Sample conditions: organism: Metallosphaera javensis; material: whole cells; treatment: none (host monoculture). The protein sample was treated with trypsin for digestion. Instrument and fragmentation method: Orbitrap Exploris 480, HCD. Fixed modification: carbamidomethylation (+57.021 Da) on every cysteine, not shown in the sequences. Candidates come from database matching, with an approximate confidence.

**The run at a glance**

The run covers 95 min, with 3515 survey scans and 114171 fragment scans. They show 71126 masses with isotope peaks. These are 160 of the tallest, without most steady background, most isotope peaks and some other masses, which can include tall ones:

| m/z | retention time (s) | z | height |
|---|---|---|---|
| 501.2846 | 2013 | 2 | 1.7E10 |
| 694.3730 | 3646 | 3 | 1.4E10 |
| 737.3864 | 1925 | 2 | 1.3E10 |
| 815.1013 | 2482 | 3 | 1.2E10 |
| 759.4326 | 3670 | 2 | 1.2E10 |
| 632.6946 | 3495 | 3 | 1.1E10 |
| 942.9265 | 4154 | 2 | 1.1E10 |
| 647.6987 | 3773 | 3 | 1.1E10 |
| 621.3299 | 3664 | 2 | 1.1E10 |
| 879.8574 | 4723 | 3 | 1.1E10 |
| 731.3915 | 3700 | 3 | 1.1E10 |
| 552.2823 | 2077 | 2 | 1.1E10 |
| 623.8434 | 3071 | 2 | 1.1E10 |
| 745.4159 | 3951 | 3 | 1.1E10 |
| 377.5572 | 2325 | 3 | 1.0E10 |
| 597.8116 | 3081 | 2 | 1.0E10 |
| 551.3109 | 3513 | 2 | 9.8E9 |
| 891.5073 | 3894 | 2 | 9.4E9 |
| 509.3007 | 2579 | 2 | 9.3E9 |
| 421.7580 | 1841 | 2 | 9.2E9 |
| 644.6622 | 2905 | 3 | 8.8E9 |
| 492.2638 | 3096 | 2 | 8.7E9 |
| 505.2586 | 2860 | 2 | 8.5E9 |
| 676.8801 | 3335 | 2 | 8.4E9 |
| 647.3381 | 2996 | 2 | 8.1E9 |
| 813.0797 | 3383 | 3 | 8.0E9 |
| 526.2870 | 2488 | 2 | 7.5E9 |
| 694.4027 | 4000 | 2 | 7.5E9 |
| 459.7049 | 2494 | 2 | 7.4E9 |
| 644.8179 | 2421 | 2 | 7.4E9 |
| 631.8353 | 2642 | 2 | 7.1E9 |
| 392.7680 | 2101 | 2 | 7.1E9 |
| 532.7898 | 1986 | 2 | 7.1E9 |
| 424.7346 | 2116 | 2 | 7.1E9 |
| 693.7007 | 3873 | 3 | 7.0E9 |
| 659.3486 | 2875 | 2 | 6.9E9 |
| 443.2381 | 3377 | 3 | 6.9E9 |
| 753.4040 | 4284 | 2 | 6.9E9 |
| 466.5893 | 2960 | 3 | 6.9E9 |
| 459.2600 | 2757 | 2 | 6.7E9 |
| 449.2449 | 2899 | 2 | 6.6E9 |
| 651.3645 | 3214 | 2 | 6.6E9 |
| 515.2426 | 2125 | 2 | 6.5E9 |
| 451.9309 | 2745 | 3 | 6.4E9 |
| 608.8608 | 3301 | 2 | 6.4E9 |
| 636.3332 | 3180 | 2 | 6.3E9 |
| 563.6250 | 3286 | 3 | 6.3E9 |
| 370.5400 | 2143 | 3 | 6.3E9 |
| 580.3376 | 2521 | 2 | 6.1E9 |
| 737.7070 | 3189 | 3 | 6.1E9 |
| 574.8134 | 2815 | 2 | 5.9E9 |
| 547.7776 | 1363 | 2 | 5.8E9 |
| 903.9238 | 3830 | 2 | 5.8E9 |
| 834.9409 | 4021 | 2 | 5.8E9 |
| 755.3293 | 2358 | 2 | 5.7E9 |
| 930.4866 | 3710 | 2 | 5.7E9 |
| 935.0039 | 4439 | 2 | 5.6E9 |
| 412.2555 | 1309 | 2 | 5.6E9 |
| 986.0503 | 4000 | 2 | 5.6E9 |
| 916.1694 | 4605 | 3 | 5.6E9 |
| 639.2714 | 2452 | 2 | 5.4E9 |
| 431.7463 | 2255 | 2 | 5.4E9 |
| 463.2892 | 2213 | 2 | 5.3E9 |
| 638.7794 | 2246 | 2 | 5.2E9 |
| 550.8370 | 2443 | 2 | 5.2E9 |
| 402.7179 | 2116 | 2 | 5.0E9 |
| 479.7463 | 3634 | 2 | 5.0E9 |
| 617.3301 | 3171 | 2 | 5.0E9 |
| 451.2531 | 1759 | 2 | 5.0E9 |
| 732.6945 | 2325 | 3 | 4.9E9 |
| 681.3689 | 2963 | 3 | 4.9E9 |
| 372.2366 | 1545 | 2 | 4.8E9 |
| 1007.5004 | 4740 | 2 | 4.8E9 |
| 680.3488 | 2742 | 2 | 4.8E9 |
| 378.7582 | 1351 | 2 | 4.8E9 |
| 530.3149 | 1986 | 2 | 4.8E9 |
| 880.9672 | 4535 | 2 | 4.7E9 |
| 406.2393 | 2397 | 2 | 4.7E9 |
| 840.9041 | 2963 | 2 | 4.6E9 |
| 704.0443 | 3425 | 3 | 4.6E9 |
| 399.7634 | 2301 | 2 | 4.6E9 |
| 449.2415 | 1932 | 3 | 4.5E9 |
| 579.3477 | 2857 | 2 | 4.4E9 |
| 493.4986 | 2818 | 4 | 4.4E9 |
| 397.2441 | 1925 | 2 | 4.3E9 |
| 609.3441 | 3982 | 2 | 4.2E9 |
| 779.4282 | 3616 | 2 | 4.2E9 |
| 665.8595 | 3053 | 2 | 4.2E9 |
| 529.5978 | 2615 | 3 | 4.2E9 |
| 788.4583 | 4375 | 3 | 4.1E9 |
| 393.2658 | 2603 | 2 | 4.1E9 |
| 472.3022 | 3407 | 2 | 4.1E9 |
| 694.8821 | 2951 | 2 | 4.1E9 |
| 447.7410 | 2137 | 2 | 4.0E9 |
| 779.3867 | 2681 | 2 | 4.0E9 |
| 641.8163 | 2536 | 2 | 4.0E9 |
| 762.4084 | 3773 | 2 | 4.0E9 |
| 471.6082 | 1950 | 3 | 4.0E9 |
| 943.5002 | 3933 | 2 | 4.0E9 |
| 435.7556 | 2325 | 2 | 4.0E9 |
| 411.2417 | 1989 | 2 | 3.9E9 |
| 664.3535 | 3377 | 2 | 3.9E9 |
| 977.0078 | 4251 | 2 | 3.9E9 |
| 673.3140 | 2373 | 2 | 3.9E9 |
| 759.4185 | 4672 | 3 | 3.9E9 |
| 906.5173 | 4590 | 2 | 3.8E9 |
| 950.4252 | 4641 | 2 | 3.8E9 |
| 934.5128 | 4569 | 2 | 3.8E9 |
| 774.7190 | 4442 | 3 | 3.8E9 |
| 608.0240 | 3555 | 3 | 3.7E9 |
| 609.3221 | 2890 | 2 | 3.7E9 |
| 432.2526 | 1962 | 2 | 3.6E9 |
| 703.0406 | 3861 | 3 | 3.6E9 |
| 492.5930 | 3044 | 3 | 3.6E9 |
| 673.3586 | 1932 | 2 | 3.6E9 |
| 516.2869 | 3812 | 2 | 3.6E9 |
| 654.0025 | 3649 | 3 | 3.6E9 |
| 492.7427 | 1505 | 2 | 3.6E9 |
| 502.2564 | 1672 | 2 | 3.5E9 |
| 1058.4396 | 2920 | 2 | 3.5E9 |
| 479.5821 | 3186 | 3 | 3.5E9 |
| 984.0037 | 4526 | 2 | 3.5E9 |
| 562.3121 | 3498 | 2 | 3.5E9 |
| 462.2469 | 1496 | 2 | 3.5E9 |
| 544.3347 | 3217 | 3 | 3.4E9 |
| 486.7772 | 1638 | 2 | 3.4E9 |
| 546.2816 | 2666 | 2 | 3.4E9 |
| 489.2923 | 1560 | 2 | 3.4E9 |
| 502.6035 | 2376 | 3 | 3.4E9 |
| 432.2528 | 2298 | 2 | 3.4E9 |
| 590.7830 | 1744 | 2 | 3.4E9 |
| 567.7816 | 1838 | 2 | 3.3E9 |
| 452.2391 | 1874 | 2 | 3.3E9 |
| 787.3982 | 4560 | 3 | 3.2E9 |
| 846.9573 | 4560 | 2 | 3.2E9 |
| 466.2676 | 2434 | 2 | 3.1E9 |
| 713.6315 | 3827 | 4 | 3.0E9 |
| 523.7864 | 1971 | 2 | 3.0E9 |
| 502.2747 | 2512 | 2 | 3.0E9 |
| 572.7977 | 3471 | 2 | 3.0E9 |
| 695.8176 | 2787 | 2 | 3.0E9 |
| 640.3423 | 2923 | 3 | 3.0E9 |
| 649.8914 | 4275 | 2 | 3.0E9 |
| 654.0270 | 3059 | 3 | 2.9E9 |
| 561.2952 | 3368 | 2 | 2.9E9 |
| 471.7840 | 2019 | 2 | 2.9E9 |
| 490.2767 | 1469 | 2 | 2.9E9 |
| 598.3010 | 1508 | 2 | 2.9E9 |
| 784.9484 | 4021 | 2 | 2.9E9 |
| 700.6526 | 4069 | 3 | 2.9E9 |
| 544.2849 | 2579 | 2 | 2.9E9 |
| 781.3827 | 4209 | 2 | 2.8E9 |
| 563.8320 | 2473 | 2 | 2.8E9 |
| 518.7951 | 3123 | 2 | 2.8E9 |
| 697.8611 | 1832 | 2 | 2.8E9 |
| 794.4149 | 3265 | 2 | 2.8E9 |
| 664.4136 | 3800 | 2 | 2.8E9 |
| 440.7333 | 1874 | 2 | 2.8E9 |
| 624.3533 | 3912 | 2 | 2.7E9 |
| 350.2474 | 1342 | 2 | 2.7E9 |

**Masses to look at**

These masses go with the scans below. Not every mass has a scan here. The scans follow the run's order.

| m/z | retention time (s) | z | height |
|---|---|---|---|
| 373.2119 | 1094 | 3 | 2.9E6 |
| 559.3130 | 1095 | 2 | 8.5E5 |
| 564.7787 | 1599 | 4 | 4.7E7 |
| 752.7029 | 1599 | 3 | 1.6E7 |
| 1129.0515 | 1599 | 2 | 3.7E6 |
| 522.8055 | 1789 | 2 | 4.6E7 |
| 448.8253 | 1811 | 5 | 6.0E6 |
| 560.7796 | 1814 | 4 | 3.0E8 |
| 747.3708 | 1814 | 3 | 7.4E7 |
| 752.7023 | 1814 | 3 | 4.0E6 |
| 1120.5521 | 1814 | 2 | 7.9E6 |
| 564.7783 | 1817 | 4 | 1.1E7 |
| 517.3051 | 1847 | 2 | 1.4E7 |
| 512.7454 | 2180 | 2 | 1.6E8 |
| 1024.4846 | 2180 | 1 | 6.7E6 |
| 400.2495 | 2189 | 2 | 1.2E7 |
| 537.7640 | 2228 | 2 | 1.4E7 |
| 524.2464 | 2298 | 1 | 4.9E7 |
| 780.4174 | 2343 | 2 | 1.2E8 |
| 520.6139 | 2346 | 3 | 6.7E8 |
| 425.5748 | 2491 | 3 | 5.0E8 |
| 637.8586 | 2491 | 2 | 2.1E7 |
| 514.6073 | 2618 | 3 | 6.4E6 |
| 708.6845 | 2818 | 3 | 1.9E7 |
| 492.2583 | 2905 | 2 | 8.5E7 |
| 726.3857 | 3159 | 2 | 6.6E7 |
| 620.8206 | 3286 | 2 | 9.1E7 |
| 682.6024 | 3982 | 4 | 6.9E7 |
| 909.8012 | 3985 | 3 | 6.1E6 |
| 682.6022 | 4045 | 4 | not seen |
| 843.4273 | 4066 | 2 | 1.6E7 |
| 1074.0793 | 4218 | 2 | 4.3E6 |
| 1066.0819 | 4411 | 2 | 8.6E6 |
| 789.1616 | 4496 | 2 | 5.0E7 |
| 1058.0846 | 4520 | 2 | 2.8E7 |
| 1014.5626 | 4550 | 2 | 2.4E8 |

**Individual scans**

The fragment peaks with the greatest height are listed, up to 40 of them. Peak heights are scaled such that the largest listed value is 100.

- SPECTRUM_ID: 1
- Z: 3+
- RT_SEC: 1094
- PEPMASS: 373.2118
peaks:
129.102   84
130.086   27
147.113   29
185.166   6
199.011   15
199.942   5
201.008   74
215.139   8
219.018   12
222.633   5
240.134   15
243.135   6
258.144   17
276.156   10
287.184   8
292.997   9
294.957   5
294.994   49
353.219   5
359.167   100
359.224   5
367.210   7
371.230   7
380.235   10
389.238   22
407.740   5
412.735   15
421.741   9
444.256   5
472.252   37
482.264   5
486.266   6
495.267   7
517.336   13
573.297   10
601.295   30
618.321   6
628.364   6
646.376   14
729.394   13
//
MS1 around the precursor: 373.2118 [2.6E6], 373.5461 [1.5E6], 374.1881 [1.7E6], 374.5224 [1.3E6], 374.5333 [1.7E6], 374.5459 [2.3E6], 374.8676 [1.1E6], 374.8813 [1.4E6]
Annotation: 359.167 is b3; 129.102 is y1-H2O; 472.252 is b4; 601.295 is b5; 147.113 is y1; 130.086 is y1-NH3; 389.238 is y3; 258.144 is y2-H2O; 412.735 is b7-H2O²⁺; 646.376 is y5; 517.336 is y4; 729.394 is b6; 380.235 is y6²⁺; 573.297 is a5; 276.156 is y2; 421.741 is b7²⁺; 215.139 is int IE-CO; 371.230 is y3-H2O; 367.210 is precursor-H2O³⁺; 243.135 is int IE; 628.364 is y5-H2O; 486.266 is b8²⁺; 444.256 is a4
Peptide matches:
* RSDIEKLEK | confident, 99%

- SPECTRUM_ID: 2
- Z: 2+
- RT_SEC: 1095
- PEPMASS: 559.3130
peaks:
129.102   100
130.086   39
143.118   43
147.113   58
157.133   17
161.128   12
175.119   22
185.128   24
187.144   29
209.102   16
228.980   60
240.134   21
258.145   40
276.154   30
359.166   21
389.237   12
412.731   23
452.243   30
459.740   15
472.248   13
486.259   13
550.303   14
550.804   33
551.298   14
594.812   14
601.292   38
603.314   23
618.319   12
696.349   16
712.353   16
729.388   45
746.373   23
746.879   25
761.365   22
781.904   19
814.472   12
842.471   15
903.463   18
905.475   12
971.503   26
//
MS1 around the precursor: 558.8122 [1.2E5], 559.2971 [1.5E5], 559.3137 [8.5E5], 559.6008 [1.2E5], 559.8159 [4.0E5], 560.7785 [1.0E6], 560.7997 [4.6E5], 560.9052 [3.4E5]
The same neutral mass as scan 1, in a different charge state and at about the same time. Shared peaks include scan 1's b3, b4, b5, b6, b8²⁺, y1, y2 and y3.
Annotation: 129.102 is y1-H2O; 147.113 is y1; 729.388 is b6; 258.145 is y2-H2O; 130.086 is y1-NH3; 601.292 is b5; 550.804 is precursor-NH3²⁺; 276.154 is y2; 971.503 is b8; 412.731 is b7-H2O²⁺; 359.166 is b3; 712.353 is b6-NH3; 842.471 is b7; 550.303 is precursor-H2O²⁺; 486.259 is b8²⁺; 472.248 is b4; 389.237 is y3; 814.472 is a7
Peptide matches:
* RSDIEKLEK | confident, 99%

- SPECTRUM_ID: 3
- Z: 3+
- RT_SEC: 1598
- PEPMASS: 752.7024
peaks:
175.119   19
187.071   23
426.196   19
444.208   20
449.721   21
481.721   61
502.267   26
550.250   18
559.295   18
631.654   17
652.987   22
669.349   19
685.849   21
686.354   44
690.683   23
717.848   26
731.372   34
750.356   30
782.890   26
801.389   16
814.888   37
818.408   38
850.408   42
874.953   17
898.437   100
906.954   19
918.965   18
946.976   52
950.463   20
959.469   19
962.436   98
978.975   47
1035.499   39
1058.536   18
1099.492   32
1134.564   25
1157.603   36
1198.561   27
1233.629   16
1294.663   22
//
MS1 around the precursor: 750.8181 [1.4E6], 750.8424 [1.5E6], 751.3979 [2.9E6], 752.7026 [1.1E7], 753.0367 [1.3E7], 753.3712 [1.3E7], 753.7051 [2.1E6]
Annotation: 898.437 is y17-NH3²⁺; 962.436 is y9; 481.721 is y9²⁺; 946.976 is y19-CH4SO²⁺; 978.975 is y19²⁺; 686.354 is y7-CH4SO; 850.408 is y16²⁺; 1035.499 is y10-CH4SO; 818.408 is y16-CH4SO²⁺; 814.888 is y15²⁺; 1157.603 is b12; 731.372 is precursor-CH4SO³⁺; 1099.492 is y10; 750.356 is y7; 1198.561 is y11; 782.890 is y15-CH4SO²⁺; 717.848 is y13²⁺; 1134.564 is y11-CH4SO; 187.071 is b2; 690.683 is y20³⁺; 652.987 is y19³⁺; 1294.663 is b13; 449.721 is y9-CH4SO²⁺; 685.849 is y13-CH4SO²⁺; 444.208 is b5; 950.463 is y18²⁺; 426.196 is b5-H2O; 906.954 is y17²⁺; 175.119 is y1; 959.469 is b10; 1058.536 is b11; 550.250 is y10²⁺; 874.953 is y17-CH4SO²⁺; 801.389 is y8-CH4SO; 1233.629 is y12-CH4SO
Peptide matches:
* ADIGSLAGHHVVHPDTM(ox)AAANR | confident, 99%

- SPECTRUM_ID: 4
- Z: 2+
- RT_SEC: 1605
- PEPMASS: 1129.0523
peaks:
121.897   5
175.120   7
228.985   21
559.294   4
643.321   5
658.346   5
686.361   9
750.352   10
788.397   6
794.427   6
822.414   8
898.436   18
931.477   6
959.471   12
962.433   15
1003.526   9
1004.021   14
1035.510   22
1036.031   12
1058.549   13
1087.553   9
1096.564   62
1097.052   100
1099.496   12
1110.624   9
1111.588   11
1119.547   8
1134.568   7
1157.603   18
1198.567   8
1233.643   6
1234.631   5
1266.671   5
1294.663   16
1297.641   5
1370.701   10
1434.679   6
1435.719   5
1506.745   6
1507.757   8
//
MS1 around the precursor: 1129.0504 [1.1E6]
Annotation: 1035.510 is y20²⁺; 1157.603 is b12; 898.436 is y17-NH3²⁺; 1294.663 is b13; 962.433 is y9; 1004.021 is y20-CH4SO²⁺ iso1; 1058.549 is b11; 959.471 is b10; 1099.496 is y10; 750.352 is y7; 1370.701 is y13-CH4SO; 686.361 is y7-CH4SO; 1003.526 is y20-CH4SO²⁺; 1198.567 is y11; 1119.547 is precursor-H2O²⁺; 822.414 is b9; 1507.757 is y14-CH4SO; 175.120 is y1; 1134.568 is y11-CH4SO; 1506.745 is b15; 1434.679 is y13; 931.477 is a10; 1266.671 is a13; 1297.641 is y12
Peptide matches:
* ADIGSLAGHHVVHPDTM(ox)AAANR selected as M+1 | probable, 90%

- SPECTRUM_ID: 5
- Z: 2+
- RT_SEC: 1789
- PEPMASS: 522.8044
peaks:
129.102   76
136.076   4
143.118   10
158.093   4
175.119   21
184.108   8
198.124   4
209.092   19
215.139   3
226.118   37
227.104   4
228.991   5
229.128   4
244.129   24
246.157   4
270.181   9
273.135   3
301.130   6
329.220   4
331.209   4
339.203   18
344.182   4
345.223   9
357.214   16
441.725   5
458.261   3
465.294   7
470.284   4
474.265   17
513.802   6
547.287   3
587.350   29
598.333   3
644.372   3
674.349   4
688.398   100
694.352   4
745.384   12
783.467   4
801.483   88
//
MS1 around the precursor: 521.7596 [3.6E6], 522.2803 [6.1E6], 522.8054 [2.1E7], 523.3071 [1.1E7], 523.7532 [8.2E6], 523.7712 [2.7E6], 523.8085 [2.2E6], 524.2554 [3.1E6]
Annotation: 688.398 is y6; 801.483 is y7; 226.118 is b2-H2O; 587.350 is y5; 244.129 is b2; 175.119 is y1; 339.203 is b3-H2O; 474.265 is y4; 357.214 is b3; 345.223 is y3; 465.294 is y8²⁺; 513.802 is precursor-H2O²⁺; 329.220 is a3; 229.128 is y2-NH3; 227.104 is b2-NH3; 783.467 is y7-H2O; 344.182 is int TLE; 246.157 is y2; 158.093 is y1-NH3; 458.261 is b4; 215.139 is int LT
Peptide matches:
* DKLTLEVAR | confident, 99%

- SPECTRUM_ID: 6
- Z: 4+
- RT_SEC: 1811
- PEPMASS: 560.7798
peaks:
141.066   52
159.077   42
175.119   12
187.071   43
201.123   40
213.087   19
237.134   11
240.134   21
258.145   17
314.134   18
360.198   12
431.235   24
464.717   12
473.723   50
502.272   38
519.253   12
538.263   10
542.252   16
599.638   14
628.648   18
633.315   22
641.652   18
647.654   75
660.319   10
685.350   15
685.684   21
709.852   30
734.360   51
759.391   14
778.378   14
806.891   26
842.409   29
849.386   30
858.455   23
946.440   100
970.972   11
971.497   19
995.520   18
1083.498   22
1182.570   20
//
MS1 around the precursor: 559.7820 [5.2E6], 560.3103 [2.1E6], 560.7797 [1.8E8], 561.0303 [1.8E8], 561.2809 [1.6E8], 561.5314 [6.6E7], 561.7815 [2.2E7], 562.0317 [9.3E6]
Compared with scan 3, this peptide measures about 16.00 Da lighter. Shared peaks include scan 3's b2 and y1. Shifted by that mass, divided by the ion's charge: that scan's y7 to 734.360, y9 to 946.440, y9²⁺ to 473.723, y10 to 1083.498, y10²⁺ to 542.252.
Annotation: 946.440 is y9; 647.654 is y19³⁺; 734.360 is y7; 473.723 is y9²⁺; 187.071 is b2; 159.077 is a2; 201.123 is int SL; 502.272 is y5; 849.386 is y8; 709.852 is y13²⁺; 842.409 is y16²⁺; 806.891 is y15²⁺; 431.235 is y4; 1083.498 is y10; 633.315 is y6; 240.134 is int IGS-H2O; 1182.570 is y11; 213.087 is int PD; 628.648 is y18³⁺; 314.134 is int PDT; 258.145 is int IGS; 542.252 is y10²⁺; 685.350 is b8; 599.638 is y17³⁺; 778.378 is y14²⁺; 464.717 is y9-H2O²⁺; 360.198 is y3; 519.253 is y14³⁺; 175.119 is y1; 237.134 is int HV; 970.972 is y19²⁺; 538.263 is y15³⁺
Peptide matches:
* ADIGSLAGHHVVHPDTMAAANR | confident, 99%

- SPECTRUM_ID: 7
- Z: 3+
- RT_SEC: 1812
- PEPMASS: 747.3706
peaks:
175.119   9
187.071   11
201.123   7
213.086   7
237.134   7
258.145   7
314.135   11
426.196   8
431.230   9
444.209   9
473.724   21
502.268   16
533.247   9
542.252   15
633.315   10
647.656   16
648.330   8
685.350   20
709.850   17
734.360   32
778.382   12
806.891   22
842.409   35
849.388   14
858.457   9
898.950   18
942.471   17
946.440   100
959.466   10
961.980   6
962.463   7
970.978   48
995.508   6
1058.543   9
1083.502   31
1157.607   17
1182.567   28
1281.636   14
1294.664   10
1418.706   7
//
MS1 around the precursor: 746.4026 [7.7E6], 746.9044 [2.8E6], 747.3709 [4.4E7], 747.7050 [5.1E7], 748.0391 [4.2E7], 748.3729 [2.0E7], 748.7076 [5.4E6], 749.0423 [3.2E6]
Same neutral mass as scan 6, in a different charge state and at about the same time. Recurring here: scan 6's y10²⁺, y11, y13²⁺, y14²⁺, y15²⁺, y16²⁺, y19²⁺ and y19³⁺.
Annotation: 946.440 is y9; 970.978 is y19²⁺; 842.409 is y16²⁺; 734.360 is y7; 1083.502 is y10; 1182.567 is y11; 806.891 is y15²⁺; 473.724 is y9²⁺; 685.350 is b8; 898.950 is y17²⁺; 709.850 is y13²⁺; 942.471 is y18²⁺; 1157.607 is b12; 502.268 is y5; 647.656 is y19³⁺; 542.252 is y10²⁺; 849.388 is y8; 1281.636 is y12; 778.382 is y14²⁺; 187.071 is b2; 314.135 is int PDT; 633.315 is y6; 1294.664 is b13; 959.466 is b10; 175.119 is y1; 1058.543 is b11; 533.247 is y10-H2O²⁺; 444.209 is b5; 426.196 is b5-H2O; 237.134 is int HV; 213.086 is int PD; 1418.706 is y13; 258.145 is int IGS; 201.123 is int SL; 962.463 is y19-NH3²⁺; 961.980 is y19-H2O²⁺
Peptide matches:
* ADIGSLAGHHVVHPDTMAAANR | confident, 99%

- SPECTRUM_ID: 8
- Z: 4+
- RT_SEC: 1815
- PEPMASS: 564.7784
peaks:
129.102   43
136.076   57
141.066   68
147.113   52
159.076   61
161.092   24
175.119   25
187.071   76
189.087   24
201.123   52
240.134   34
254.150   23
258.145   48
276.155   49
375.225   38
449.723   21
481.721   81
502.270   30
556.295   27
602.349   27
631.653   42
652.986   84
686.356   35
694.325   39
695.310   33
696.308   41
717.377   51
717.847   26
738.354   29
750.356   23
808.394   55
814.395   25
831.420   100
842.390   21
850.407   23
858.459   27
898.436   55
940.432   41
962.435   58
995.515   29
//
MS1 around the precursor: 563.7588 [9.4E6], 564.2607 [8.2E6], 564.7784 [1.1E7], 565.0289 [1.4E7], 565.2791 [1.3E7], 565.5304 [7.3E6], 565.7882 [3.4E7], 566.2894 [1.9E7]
Same neutral mass as scan 3, in a different charge state, but 4 min later. The peaks in common include scan 3's b2, y1, y7, y9, y9²⁺, y13²⁺, y16²⁺ and y19³⁺.
Annotation: 652.986 is y19³⁺; 481.721 is y9²⁺; 187.071 is b2; 159.076 is a2; 962.435 is y9; 898.436 is y17-NH3²⁺; 258.145 is int IGS; 686.356 is y7-CH4SO; 240.134 is int IGS-H2O; 502.270 is y5; 717.847 is y13²⁺; 175.119 is y1; 850.407 is y16²⁺; 750.356 is y7; 449.723 is y9-CH4SO²⁺
Peptide matches:
* ADIGSLAGHHVVHPDTM(ox)AAANR | probable, 90%

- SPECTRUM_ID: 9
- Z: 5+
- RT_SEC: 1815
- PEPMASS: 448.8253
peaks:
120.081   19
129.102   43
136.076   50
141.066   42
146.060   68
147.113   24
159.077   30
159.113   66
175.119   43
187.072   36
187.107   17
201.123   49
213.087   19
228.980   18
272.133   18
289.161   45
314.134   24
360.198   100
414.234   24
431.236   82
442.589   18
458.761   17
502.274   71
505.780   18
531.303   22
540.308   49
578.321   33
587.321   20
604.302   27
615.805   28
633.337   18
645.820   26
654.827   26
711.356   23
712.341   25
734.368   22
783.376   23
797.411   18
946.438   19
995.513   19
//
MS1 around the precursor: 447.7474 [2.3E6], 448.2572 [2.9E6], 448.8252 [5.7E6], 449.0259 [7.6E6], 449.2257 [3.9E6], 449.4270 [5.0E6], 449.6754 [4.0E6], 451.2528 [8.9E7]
The same neutral mass as scan 6, in a different charge state and at about the same time. The peaks in common include that scan's b2, y1, y3, y4, y5, y7 and y9.
Annotation: 360.198 is y3; 431.236 is y4; 502.274 is y5; 289.161 is y2; 175.119 is y1; 187.072 is b2; 159.077 is a2; 314.134 is int PDT; 734.368 is y7; 946.438 is y9; 272.133 is y2-NH3
Peptide matches:
* ADIGSLAGHHVVHPDTMAAANR | probable, 90%

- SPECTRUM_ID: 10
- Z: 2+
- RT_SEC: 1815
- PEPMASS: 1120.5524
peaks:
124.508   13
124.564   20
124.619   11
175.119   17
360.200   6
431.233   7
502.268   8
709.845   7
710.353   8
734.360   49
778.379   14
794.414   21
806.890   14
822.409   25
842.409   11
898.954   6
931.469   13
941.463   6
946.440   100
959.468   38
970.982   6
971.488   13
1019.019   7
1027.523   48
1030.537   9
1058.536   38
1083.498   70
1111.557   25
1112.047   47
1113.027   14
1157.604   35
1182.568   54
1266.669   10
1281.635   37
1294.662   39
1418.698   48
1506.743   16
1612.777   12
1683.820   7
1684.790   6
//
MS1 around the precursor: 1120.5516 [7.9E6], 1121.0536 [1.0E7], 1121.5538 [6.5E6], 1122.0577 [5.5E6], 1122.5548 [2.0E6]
Same neutral mass as scan 9, in a different charge state and at about the same time. Shared peaks include that scan's y1, y3, y4, y5, y7 and y9.
Annotation: 946.440 is y9; 1083.498 is y10; 1182.568 is y11; 734.360 is y7; 1418.698 is y13; 1027.523 is y20²⁺; 1112.047 is precursor-NH3²⁺; 1294.662 is b13; 959.468 is b10; 1058.536 is b11; 1281.635 is y12; 1157.604 is b12; 822.409 is b9; 794.414 is a9; 175.119 is y1; 1506.743 is b15; 806.890 is y15²⁺; 778.379 is y14²⁺; 971.488 is y19²⁺ iso1; 931.469 is a10; 1612.777 is y15; 842.409 is y16²⁺; 1266.669 is a13; 1030.537 is a11; 502.268 is y5; 710.353 is y13²⁺ iso1; 709.845 is y13²⁺; 431.233 is y4; 1683.820 is y16; 970.982 is y19²⁺; 941.463 is b10-H2O; 360.200 is y3; 898.954 is y17²⁺
Peptide matches:
* ADIGSLAGHHVVHPDTMAAANR | confident, 99%

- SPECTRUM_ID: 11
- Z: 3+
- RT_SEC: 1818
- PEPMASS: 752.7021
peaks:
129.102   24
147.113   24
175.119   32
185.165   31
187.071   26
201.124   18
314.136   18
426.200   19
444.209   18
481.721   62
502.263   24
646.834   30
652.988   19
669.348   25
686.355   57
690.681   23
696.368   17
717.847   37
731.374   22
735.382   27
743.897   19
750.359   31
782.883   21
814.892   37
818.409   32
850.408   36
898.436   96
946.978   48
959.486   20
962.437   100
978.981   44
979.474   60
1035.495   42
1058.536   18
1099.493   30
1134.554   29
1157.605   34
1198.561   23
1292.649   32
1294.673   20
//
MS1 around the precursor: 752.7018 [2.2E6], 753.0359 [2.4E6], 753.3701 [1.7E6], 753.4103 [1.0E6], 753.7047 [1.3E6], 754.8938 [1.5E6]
Same neutral mass as scan 8, in a different charge state and at about the same time. Recurring here: that scan's b2, y1, y7, y9, y9²⁺, y13²⁺, y16²⁺ and y19³⁺.
Annotation: 962.437 is y9; 898.436 is y17-NH3²⁺; 481.721 is y9²⁺; 979.474 is y19²⁺ iso1; 686.355 is y7-CH4SO; 946.978 is y19-CH4SO²⁺; 978.981 is y19²⁺; 1035.495 is y10-CH4SO; 717.847 is y13²⁺; 814.892 is y15²⁺; 850.408 is y16²⁺; 1157.605 is b12; 818.409 is y16-CH4SO²⁺; 175.119 is y1; 750.359 is y7; 1099.493 is y10; 187.071 is b2; 690.681 is y20³⁺; 1198.561 is y11; 731.374 is precursor-CH4SO³⁺; 1294.673 is b13; 652.988 is y19³⁺; 426.200 is b5-H2O; 1058.536 is b11; 444.209 is b5; 314.136 is int PDT; 201.124 is int SL; 696.368 is b14²⁺
Peptide matches:
* ADIGSLAGHHVVHPDTM(ox)AAANR | confident, 99%

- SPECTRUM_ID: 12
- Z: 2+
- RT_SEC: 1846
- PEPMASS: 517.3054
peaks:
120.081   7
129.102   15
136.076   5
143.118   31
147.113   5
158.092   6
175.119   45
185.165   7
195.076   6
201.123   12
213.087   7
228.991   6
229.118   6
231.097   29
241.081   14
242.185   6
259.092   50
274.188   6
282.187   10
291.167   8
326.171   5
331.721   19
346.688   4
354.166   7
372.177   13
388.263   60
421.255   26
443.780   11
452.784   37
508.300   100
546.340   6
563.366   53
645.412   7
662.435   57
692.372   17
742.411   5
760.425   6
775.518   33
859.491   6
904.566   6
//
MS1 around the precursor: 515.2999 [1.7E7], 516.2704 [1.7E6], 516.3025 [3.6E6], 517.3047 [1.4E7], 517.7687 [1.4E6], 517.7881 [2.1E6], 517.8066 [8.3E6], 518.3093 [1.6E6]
Annotation: 508.300 is precursor-H2O²⁺; 388.263 is y6²⁺; 662.435 is y5; 563.366 is y4; 259.092 is b2; 175.119 is y1; 452.784 is y7²⁺; 775.518 is y6; 231.097 is a2; 421.255 is y3; 331.721 is y5²⁺; 241.081 is b2-H2O; 372.177 is b3; 443.780 is y7-H2O²⁺; 282.187 is y4²⁺; 120.081 is F immonium; 645.412 is y5-NH3; 354.166 is b3-H2O; 760.425 is b6; 904.566 is y7; 242.185 is int VK(me); 274.188 is y2; 546.340 is y4-NH3; 158.092 is y1-NH3; 859.491 is b7; 742.411 is b6-H2O
Peptide matches:
* EEIVK(me)FVR | probable, 90%

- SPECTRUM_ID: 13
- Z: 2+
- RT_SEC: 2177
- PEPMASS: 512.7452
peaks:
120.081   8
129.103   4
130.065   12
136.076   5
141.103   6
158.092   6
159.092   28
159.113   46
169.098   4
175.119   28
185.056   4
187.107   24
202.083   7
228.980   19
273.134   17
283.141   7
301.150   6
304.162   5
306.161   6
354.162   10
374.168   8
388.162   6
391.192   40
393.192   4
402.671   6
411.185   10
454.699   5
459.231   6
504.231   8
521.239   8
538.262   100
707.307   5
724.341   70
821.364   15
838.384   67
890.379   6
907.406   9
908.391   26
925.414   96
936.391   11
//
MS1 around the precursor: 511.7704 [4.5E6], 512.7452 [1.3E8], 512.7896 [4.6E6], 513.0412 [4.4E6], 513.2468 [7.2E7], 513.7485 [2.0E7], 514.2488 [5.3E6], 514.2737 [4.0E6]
Annotation: 538.262 is y4; 925.414 is y7; 724.341 is y5; 838.384 is y6; 159.113 is a2; 391.192 is y3; 175.119 is y1; 159.092 is W immonium; 908.391 is y7-NH3; 187.107 is b2; 821.364 is y6-NH3; 411.185 is y6-NH3²⁺; 354.162 is y5-NH3²⁺; 907.406 is y7-H2O; 504.231 is precursor-NH3²⁺; 120.081 is F immonium; 521.239 is y4-NH3; 374.168 is y3-NH3; 202.083 is int SN; 283.141 is b3-H2O; 388.162 is int SNW; 158.092 is y1-NH3; 301.150 is b3; 454.699 is y7-NH3²⁺; 304.162 is y2; 169.098 is b2-H2O
Peptide matches:
* VSNWFSER | confident, 99%

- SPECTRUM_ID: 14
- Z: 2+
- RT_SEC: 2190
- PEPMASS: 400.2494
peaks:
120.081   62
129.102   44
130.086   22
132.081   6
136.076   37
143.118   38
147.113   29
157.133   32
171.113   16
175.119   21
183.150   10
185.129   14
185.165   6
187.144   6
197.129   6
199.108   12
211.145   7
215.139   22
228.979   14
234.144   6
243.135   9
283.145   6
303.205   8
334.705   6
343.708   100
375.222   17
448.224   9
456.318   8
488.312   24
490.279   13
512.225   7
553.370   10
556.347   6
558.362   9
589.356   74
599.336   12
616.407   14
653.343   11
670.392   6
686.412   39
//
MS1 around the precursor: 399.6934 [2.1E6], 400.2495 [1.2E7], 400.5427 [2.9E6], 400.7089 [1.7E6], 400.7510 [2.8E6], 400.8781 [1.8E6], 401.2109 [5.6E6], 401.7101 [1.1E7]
Annotation: none
Peptide matches: none found

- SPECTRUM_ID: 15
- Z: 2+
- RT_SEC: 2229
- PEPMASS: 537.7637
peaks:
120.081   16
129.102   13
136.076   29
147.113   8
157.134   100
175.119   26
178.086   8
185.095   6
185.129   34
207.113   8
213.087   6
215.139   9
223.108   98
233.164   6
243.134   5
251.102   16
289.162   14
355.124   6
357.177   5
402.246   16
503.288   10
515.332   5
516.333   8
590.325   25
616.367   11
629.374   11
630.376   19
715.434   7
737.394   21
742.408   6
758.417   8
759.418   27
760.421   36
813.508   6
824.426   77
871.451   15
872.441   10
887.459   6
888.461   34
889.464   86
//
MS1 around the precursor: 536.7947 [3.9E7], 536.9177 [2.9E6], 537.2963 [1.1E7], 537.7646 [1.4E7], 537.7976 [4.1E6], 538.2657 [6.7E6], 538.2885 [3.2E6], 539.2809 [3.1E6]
Annotation: 223.108 is a2; 824.426 is y7; 136.076 is Y immonium; 175.119 is y1; 590.325 is y5; 737.394 is y6; 120.081 is F immonium; 251.102 is b2
Peptide matches:
* SYSFSNLTR | confident, 99%

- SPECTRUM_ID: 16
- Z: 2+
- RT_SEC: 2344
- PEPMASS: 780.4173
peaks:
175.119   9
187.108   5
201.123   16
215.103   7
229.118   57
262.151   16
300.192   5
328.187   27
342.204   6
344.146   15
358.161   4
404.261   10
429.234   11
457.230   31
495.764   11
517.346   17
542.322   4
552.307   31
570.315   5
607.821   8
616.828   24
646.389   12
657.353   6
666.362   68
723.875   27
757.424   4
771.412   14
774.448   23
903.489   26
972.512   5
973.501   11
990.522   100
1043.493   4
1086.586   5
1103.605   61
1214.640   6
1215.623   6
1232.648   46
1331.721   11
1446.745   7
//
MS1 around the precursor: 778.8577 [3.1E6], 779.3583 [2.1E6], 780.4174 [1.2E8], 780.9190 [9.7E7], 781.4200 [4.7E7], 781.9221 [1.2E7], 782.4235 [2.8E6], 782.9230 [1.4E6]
Annotation: none
Peptide matches: no peptide assigned

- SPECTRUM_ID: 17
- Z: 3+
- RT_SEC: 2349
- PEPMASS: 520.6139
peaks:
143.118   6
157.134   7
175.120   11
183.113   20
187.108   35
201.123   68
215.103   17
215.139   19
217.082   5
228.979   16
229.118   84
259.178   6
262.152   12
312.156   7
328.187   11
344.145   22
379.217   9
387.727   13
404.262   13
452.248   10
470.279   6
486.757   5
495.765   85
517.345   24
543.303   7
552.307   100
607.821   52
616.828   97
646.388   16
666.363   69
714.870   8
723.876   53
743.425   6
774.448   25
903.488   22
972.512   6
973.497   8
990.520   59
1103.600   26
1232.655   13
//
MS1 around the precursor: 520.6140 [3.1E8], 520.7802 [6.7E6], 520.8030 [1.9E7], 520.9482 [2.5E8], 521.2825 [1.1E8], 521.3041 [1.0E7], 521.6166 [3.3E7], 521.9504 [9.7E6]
Annotation: none
Peptide matches: no peptide assigned

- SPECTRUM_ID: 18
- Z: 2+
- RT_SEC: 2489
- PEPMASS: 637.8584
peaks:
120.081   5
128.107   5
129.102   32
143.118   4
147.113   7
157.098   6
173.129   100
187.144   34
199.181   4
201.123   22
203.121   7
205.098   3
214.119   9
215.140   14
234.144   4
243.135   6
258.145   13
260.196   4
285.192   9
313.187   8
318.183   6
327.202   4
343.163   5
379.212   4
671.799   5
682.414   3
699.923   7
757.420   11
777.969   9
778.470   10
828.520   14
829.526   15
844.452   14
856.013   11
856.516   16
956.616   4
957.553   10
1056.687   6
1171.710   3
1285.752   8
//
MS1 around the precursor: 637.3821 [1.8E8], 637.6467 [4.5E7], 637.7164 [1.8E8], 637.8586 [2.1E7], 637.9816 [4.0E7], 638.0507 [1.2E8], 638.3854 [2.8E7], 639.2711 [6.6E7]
Annotation: 129.102 is y1-H2O; 844.452 is y7; 757.420 is y6; 957.553 is y8; 147.113 is y1; 318.183 is b3; 120.081 is F immonium; 379.212 is y6²⁺; 205.098 is b2
Peptide matches:
* FGILSPDEIRK | probable, 90%

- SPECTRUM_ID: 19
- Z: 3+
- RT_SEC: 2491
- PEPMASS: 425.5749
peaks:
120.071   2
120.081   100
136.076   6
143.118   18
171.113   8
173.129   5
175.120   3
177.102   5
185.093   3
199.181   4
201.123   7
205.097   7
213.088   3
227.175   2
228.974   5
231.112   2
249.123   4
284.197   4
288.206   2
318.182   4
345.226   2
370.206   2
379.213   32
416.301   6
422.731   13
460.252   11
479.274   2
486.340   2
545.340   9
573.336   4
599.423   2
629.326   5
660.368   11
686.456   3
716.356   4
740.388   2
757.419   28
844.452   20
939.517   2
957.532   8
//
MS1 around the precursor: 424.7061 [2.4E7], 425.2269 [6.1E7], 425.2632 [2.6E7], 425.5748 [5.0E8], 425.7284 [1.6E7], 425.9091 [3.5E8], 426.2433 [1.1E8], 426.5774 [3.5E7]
Same neutral mass as scan 18, at another charge and at about the same time. Shared peaks include that scan's b2, b3, y6, y6²⁺, y7 and y8.
Annotation: 120.081 is F immonium; 379.213 is y6²⁺; 757.419 is y6; 844.452 is y7; 143.118 is int GI-CO; 422.731 is y7²⁺; 660.368 is y5; 545.340 is y4; 957.532 is y8; 171.113 is int GI; 201.123 is int LS; 205.097 is b2; 416.301 is y3; 177.102 is a2; 173.129 is int LS-CO; 199.181 is int IL-CO; 318.182 is b3; 284.197 is int GIL; 213.088 is int PD; 185.093 is int SP; 479.274 is y8²⁺; 227.175 is int IL; 370.206 is y6-H2O²⁺; 939.517 is y8-H2O; 740.388 is y6-NH3
Peptide matches:
* FGILSPDEIRK | confident, 99%

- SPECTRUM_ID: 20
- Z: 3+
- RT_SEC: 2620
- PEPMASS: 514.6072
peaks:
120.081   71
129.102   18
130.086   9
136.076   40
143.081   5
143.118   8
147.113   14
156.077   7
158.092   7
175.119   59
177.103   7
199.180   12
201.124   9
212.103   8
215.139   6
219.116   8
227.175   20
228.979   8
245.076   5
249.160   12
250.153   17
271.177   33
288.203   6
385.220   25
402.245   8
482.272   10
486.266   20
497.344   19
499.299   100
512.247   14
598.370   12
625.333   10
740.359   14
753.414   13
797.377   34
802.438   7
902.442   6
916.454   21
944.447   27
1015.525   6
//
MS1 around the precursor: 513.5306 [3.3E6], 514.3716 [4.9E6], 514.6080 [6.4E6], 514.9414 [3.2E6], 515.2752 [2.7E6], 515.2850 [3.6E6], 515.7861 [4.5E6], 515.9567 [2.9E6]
Annotation: 499.299 is y4; 120.081 is F immonium; 175.119 is y1; 797.377 is b7; 271.177 is y2-NH3; 944.447 is b8; 385.220 is y3-NH3; 916.454 is a8; 250.153 is y4²⁺; 740.359 is b6; 512.247 is b4; 598.370 is y5; 482.272 is y4-NH3; 625.333 is b5; 402.245 is y3; 212.103 is int PN; 158.092 is y1-NH3; 288.203 is y2
Peptide matches:
* PREELDGFVPNIR | confident, 99%

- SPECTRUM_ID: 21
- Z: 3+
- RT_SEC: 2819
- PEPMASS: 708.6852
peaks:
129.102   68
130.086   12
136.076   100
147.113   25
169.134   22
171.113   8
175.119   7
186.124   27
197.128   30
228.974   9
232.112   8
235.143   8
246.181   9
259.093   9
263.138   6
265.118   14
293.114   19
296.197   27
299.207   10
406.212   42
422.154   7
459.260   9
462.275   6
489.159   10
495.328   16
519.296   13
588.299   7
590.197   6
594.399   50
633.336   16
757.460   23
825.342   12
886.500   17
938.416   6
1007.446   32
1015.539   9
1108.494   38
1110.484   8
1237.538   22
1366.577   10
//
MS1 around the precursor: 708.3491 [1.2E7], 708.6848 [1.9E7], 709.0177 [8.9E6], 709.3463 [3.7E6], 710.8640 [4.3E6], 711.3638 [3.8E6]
Annotation: none
Peptide matches: none found

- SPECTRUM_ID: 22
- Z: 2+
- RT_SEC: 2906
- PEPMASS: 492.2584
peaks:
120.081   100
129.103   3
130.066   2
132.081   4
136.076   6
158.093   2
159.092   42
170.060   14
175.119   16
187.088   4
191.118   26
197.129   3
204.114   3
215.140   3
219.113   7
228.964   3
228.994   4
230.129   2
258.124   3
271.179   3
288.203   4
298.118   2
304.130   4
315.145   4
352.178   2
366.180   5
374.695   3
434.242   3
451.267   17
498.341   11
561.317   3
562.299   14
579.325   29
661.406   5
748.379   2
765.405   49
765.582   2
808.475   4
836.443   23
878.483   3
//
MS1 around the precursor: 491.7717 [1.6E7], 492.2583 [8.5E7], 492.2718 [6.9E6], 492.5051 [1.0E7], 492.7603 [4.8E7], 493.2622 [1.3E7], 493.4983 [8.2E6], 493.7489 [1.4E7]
Annotation: none
Peptide matches: unidentified

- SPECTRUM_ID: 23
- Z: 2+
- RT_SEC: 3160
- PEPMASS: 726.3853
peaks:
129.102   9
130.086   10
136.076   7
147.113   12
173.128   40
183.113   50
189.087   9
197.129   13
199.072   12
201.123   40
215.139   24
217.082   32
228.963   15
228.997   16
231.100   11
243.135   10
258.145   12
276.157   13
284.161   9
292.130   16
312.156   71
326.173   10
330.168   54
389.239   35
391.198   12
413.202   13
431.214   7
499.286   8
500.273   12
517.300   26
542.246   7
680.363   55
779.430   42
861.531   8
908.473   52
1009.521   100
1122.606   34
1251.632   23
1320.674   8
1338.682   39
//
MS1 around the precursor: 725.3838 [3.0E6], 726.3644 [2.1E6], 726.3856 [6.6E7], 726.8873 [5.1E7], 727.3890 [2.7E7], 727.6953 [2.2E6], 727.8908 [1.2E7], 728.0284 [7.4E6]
Annotation: 1009.521 is y8; 312.156 is b3-H2O; 680.363 is y5; 330.168 is b3; 908.473 is y7; 183.113 is b2-H2O; 779.430 is y6; 201.123 is b2; 173.128 is a2; 1338.682 is y11; 389.239 is y3; 1122.606 is y9; 217.082 is int SE; 517.300 is y4; 215.139 is int LT; 292.130 is int YQ; 197.129 is int LT-H2O; 276.157 is y2; 500.273 is y4-NH3; 258.145 is y2-H2O; 199.072 is int SE-H2O; 391.198 is int VYQ; 147.113 is y1; 231.100 is int TE; 243.135 is int EL; 130.086 is y1-NH3; 189.087 is int SE-CO; 129.102 is y1-H2O; 499.286 is y4-H2O; 1320.674 is y11-H2O; 136.076 is Y immonium; 431.214 is int SELT
Peptide matches:
* ISELTEVYQLEK | confident, 99%

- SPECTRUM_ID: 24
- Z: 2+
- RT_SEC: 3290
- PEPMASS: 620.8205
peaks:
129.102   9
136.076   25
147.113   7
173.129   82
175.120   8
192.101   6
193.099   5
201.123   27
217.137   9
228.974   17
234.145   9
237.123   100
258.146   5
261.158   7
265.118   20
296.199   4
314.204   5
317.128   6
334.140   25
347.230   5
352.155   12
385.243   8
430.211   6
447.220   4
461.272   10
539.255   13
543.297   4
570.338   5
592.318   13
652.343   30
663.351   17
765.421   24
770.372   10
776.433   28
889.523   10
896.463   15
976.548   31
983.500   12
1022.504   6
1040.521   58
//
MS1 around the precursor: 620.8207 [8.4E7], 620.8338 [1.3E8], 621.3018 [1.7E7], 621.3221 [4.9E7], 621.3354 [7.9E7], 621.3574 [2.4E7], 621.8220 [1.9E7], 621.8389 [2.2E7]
Annotation: 173.129 is a2; 1040.521 is y9; 652.343 is y5; 201.123 is b2; 136.076 is Y immonium; 765.421 is y6; 896.463 is y7; 539.255 is y4; 983.500 is y8; 175.120 is y1; 1022.504 is y9-H2O; 258.146 is b3
Peptide matches:
* SLGSMILNYSR | confident, 99%

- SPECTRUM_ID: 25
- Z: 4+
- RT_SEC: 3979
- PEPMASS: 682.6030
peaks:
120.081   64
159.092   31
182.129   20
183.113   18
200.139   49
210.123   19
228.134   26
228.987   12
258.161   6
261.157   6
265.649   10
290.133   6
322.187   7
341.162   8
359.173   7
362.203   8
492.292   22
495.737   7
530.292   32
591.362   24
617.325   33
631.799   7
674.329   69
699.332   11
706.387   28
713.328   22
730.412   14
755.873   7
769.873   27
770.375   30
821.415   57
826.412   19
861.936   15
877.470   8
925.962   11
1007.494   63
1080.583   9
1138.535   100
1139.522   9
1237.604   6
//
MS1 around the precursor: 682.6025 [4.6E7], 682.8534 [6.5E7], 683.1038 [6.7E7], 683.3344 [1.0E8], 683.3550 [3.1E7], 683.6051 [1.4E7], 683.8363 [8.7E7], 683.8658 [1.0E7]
Annotation: 120.081 is F immonium; 617.325 is y6; 530.292 is y5; 770.375 is b15²⁺ iso1; 769.873 is b15²⁺; 713.328 is b14²⁺; 826.412 is b16²⁺; 861.936 is b17²⁺; 730.412 is y7; 925.962 is b18²⁺; 265.649 is y5²⁺; 362.203 is y3; 877.470 is y8; 631.799 is b13²⁺; 261.157 is y2
Peptide matches:
* AGFDGIELHGAHGYLIAQFLSPATNK | likely, 75%
* AGFDGIELHGAHGYLLAQFLSPATNK | unlikely, 15%
Another precursor seems to contribute: QVMWDDVGIFR (2+), giving 228.134 is b2; 322.187 is y2; 359.173 is b3; 492.292 is y4; 591.362 is y5; 706.387 is y6; 821.415 is y7; 1007.494 is y8; 1138.535 is y9; 1237.604 is y10

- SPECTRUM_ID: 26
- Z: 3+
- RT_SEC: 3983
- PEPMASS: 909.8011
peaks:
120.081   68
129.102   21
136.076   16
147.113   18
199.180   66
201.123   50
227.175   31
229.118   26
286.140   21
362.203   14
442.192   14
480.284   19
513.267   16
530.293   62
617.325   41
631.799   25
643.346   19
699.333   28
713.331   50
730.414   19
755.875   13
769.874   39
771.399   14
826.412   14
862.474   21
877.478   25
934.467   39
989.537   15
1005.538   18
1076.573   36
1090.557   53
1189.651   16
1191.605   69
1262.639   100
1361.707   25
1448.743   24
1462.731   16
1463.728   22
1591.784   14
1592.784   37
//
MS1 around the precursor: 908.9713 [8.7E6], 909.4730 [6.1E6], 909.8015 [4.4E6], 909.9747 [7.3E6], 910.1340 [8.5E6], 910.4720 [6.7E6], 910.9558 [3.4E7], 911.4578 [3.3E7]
Annotation: 120.081 is F immonium; 199.180 is int LI-CO; 530.293 is y5; 1090.557 is b21-H2O²⁺; 201.123 is int LS; 713.331 is b14²⁺; 617.325 is y6; 769.874 is b15²⁺; 1076.573 is y10; 227.175 is int LI; 877.478 is y8; 631.799 is b13²⁺; 286.140 is int DGI; 129.102 is y1-H2O; 730.414 is y7; 147.113 is y1; 1005.538 is y9; 136.076 is Y immonium; 513.267 is y5-NH3; 1189.651 is y11; 826.412 is b16²⁺; 362.203 is y3
Peptide matches:
* AGFDGIELHGAHGYLIAQFLSPATNK | likely, 75%
* AGFDGIELHGAHGYLLAQFLSPATNK | unlikely, 15%

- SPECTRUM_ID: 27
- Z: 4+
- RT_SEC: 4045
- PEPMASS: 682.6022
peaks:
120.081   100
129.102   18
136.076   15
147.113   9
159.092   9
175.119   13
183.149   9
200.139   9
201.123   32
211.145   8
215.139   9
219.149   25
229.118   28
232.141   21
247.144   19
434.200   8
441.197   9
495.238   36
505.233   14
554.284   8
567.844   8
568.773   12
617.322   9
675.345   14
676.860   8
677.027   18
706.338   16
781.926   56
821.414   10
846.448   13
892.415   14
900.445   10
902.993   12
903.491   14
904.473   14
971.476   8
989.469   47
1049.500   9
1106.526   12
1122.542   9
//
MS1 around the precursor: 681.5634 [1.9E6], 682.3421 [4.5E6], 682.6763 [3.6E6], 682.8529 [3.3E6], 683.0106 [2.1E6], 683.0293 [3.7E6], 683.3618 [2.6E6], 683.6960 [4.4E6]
Annotation: 120.081 is F immonium; 129.102 is y1-H2O; 136.076 is Y immonium; 147.113 is y1; 617.322 is y6
Peptide matches:
* AGFDGIELHGAHGYLIAQFLSPATNK | possible, 50%
* AGFDGIELHGAHGYLLAQFLSPATNK | unlikely, 10%
* none of these | possible, 40%

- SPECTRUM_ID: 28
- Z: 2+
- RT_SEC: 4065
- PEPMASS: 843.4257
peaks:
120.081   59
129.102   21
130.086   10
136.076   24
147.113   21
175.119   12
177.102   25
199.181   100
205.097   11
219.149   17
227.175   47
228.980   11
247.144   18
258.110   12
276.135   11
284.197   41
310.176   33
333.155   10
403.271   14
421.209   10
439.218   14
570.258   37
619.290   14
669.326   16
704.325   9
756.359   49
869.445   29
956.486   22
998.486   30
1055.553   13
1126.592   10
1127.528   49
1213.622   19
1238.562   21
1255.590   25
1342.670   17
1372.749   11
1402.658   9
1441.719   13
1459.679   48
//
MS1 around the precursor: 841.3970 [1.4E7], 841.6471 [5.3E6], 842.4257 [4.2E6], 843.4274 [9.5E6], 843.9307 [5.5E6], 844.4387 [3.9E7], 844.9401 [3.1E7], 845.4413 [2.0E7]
Annotation: 199.181 is a2; 120.081 is F immonium; 756.359 is y6; 1127.528 is y9; 1459.679 is y12; 227.175 is b2; 284.197 is b3; 570.258 is y4; 310.176 is y2; 998.486 is y8; 869.445 is y7; 1255.590 is y10; 177.102 is int GF-CO; 136.076 is Y immonium; 1238.562 is y10-NH3; 129.102 is y1-H2O; 147.113 is y1; 669.326 is y5; 439.218 is y3; 619.290 is y10-H2O²⁺; 258.110 is int QE; 276.135 is int FQ; 205.097 is int GF; 421.209 is y3-H2O; 333.155 is int GFQ; 130.086 is y1-NH3; 1402.658 is y11
Peptide matches:
* ILGFQEEISVMEYK | confident, 99%

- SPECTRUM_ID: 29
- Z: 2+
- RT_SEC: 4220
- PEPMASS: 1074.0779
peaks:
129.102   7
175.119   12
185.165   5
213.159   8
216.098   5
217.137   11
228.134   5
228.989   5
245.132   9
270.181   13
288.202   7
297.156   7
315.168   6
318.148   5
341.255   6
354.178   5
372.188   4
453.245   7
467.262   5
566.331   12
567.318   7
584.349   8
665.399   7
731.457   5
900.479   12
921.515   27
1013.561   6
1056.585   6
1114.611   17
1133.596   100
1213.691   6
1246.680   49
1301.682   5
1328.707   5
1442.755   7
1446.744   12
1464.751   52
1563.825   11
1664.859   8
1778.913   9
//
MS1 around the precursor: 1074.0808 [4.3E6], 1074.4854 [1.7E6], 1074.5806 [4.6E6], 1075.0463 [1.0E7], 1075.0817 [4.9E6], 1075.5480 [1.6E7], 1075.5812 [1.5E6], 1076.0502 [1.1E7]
Annotation: 1133.596 is y10; 1464.751 is y12; 1246.680 is y11; 921.515 is y8; 270.181 is b3; 566.331 is b6-H2O; 1446.744 is y12-H2O; 175.119 is y1; 1563.825 is y13; 1778.913 is y15; 1664.859 is y14; 584.349 is b6; 213.159 is b2; 567.318 is b6-NH3; 665.399 is b7-H2O; 297.156 is int VNT-H2O; 288.202 is y2; 315.168 is int VNT; 216.098 is int NT; 185.165 is a2; 318.148 is int VW(diox); 228.134 is int VQ; 372.188 is int GVNT
Peptide matches:
* VLGVNTVW(diox)LPDGSVQYVIR | probable, 90%

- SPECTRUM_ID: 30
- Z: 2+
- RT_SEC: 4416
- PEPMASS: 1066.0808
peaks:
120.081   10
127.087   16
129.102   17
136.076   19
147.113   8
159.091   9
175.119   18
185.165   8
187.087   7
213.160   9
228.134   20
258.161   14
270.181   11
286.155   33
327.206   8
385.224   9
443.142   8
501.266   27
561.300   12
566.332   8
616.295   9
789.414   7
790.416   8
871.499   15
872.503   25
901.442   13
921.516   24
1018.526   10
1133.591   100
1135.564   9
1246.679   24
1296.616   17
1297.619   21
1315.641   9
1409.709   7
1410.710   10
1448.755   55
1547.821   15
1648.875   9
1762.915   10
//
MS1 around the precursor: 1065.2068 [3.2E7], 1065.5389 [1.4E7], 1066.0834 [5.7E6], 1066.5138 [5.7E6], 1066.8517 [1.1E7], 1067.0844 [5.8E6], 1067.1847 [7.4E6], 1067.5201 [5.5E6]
Against scan 29, this peptide measures about 15.99 Da lighter. The peaks in common include scan 29's b2, b3, y1, y8, y10 and y11. Moved by the same mass: that scan's y12 to 1448.755, y13 to 1547.821, y14 to 1648.875, y15 to 1762.915.
Annotation: 1133.591 is y10; 1448.755 is y12; 1246.679 is y11; 921.516 is y8; 228.134 is int VQ; 136.076 is Y immonium; 175.119 is y1; 1547.821 is y13; 270.181 is b3; 1018.526 is y9-H2O; 1762.915 is y15; 1648.875 is y14; 159.091 is W immonium; 213.160 is b2; 185.165 is a2; 566.332 is b6-H2O
Peptide matches:
* VLGVNTVW(ox)LPDGSVQYVIR | probable, 90%

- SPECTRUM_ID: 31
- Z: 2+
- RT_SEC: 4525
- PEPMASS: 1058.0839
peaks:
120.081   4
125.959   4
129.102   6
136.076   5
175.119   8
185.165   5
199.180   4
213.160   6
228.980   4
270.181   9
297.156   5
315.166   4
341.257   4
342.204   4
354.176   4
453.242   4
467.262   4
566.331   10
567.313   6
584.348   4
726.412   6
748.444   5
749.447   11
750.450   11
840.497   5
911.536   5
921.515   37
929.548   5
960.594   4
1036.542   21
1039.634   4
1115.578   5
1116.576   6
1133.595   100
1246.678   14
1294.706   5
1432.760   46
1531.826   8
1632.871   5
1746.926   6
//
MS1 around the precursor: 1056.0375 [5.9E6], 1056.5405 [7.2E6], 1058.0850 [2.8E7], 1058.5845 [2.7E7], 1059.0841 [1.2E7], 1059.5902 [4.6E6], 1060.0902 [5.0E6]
Relative to scan 30, this peptide measures about 15.99 Da lighter. Shared peaks include that scan's b2, b3, y1, y8, y10 and y11. Shifted by that mass: scan 30's y12 to 1432.760, y13 to 1531.826, y14 to 1632.871, y15 to 1746.926.
Annotation: 1133.595 is y10; 1432.760 is y12; 921.515 is y8; 1036.542 is y9; 1246.678 is y11; 566.331 is b6-H2O; 270.181 is b3; 1531.826 is y13; 175.119 is y1; 213.160 is b2; 567.313 is b6-NH3; 1116.576 is y10-NH3; 1746.926 is y15; 297.156 is int VNT-H2O; 1115.578 is y10-H2O; 185.165 is a2; 1632.871 is y14; 136.076 is Y immonium; 315.166 is int VNT
Peptide matches:
* VLGVNTVWLPDGSVQYVIR | confident, 99%

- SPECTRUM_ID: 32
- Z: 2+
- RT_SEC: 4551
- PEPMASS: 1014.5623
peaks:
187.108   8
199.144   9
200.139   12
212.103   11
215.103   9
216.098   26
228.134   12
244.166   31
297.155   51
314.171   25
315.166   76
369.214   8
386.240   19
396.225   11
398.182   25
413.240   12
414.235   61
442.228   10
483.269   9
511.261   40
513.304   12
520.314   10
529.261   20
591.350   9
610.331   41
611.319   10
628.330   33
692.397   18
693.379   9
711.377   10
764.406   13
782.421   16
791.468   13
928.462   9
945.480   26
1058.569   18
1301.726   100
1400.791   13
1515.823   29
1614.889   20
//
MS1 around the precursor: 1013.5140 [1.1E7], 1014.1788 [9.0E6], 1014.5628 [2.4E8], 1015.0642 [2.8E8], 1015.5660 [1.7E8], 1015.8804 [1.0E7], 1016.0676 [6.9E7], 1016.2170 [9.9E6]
Annotation: 1301.726 is y11; 315.166 is b3; 414.235 is b4; 297.155 is b3-H2O; 610.331 is int PNWIV; 628.330 is b6; 244.166 is y2; 1515.823 is y13; 216.098 is int SQ; 398.182 is int PNW; 314.171 is int VVD; 1614.889 is y14; 386.240 is a4; 692.397 is y6; 1400.791 is y12; 791.468 is y7; 228.134 is int QV; 413.240 is int VVDV; 200.139 is int QV-CO; 513.304 is b5; 212.103 is int PN; 396.225 is b4-H2O; 442.228 is int QVVD; 520.314 is y4; 711.377 is int PNWIVT; 591.350 is y5; 199.144 is int VV; 215.103 is int VD; 187.108 is b2
Peptide matches:
* VSQVVDVPNWIVTAYLPK | confident, 99%

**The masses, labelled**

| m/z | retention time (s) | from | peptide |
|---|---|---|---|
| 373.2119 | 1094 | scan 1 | RSDIEKLEK |
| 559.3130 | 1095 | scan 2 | RSDIEKLEK |
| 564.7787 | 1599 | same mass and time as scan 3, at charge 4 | ADIGSLAGHHVVHPDTM(ox)AAANR |
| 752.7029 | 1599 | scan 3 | ADIGSLAGHHVVHPDTM(ox)AAANR |
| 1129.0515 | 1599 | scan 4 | ADIGSLAGHHVVHPDTM(ox)AAANR selected as M+1 |
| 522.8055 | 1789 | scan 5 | DKLTLEVAR |
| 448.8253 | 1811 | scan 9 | ADIGSLAGHHVVHPDTMAAANR |
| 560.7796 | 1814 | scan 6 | ADIGSLAGHHVVHPDTMAAANR |
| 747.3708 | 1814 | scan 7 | ADIGSLAGHHVVHPDTMAAANR |
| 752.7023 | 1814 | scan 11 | ADIGSLAGHHVVHPDTM(ox)AAANR |
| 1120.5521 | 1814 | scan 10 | ADIGSLAGHHVVHPDTMAAANR |
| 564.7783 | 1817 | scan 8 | ADIGSLAGHHVVHPDTM(ox)AAANR |
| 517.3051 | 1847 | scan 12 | EEIVK(me)FVR |
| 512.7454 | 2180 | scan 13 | VSNWFSER |
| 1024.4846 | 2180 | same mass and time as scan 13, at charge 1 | VSNWFSER |
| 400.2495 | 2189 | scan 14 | unlabelled |
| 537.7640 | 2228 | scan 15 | SYSFSNLTR |
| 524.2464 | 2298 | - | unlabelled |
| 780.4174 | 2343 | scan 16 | unlabelled |
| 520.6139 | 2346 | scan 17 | unlabelled |
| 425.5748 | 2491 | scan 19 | FGILSPDEIRK |
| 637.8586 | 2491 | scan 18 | FGILSPDEIRK |
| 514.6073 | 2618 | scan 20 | PREELDGFVPNIR |
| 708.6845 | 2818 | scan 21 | unlabelled |
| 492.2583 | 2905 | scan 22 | unlabelled |
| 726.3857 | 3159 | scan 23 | ISELTEVYQLEK |
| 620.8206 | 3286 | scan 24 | SLGSMILNYSR |
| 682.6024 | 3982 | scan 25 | AGFDGIELHGAHGYLIAQFLSPATNK (I or L uncertain) |
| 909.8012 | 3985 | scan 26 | AGFDGIELHGAHGYLIAQFLSPATNK (I or L uncertain) |
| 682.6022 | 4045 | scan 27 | AGFDGIELHGAHGYLIAQFLSPATNK (uncertain) |
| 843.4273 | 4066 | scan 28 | ILGFQEEISVMEYK |
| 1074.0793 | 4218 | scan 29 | VLGVNTVW(diox)LPDGSVQYVIR |
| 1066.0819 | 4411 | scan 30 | VLGVNTVW(ox)LPDGSVQYVIR |
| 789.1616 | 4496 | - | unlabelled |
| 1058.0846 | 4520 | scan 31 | VLGVNTVWLPDGSVQYVIR |
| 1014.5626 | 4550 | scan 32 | VSQVVDVPNWIVTAYLPK |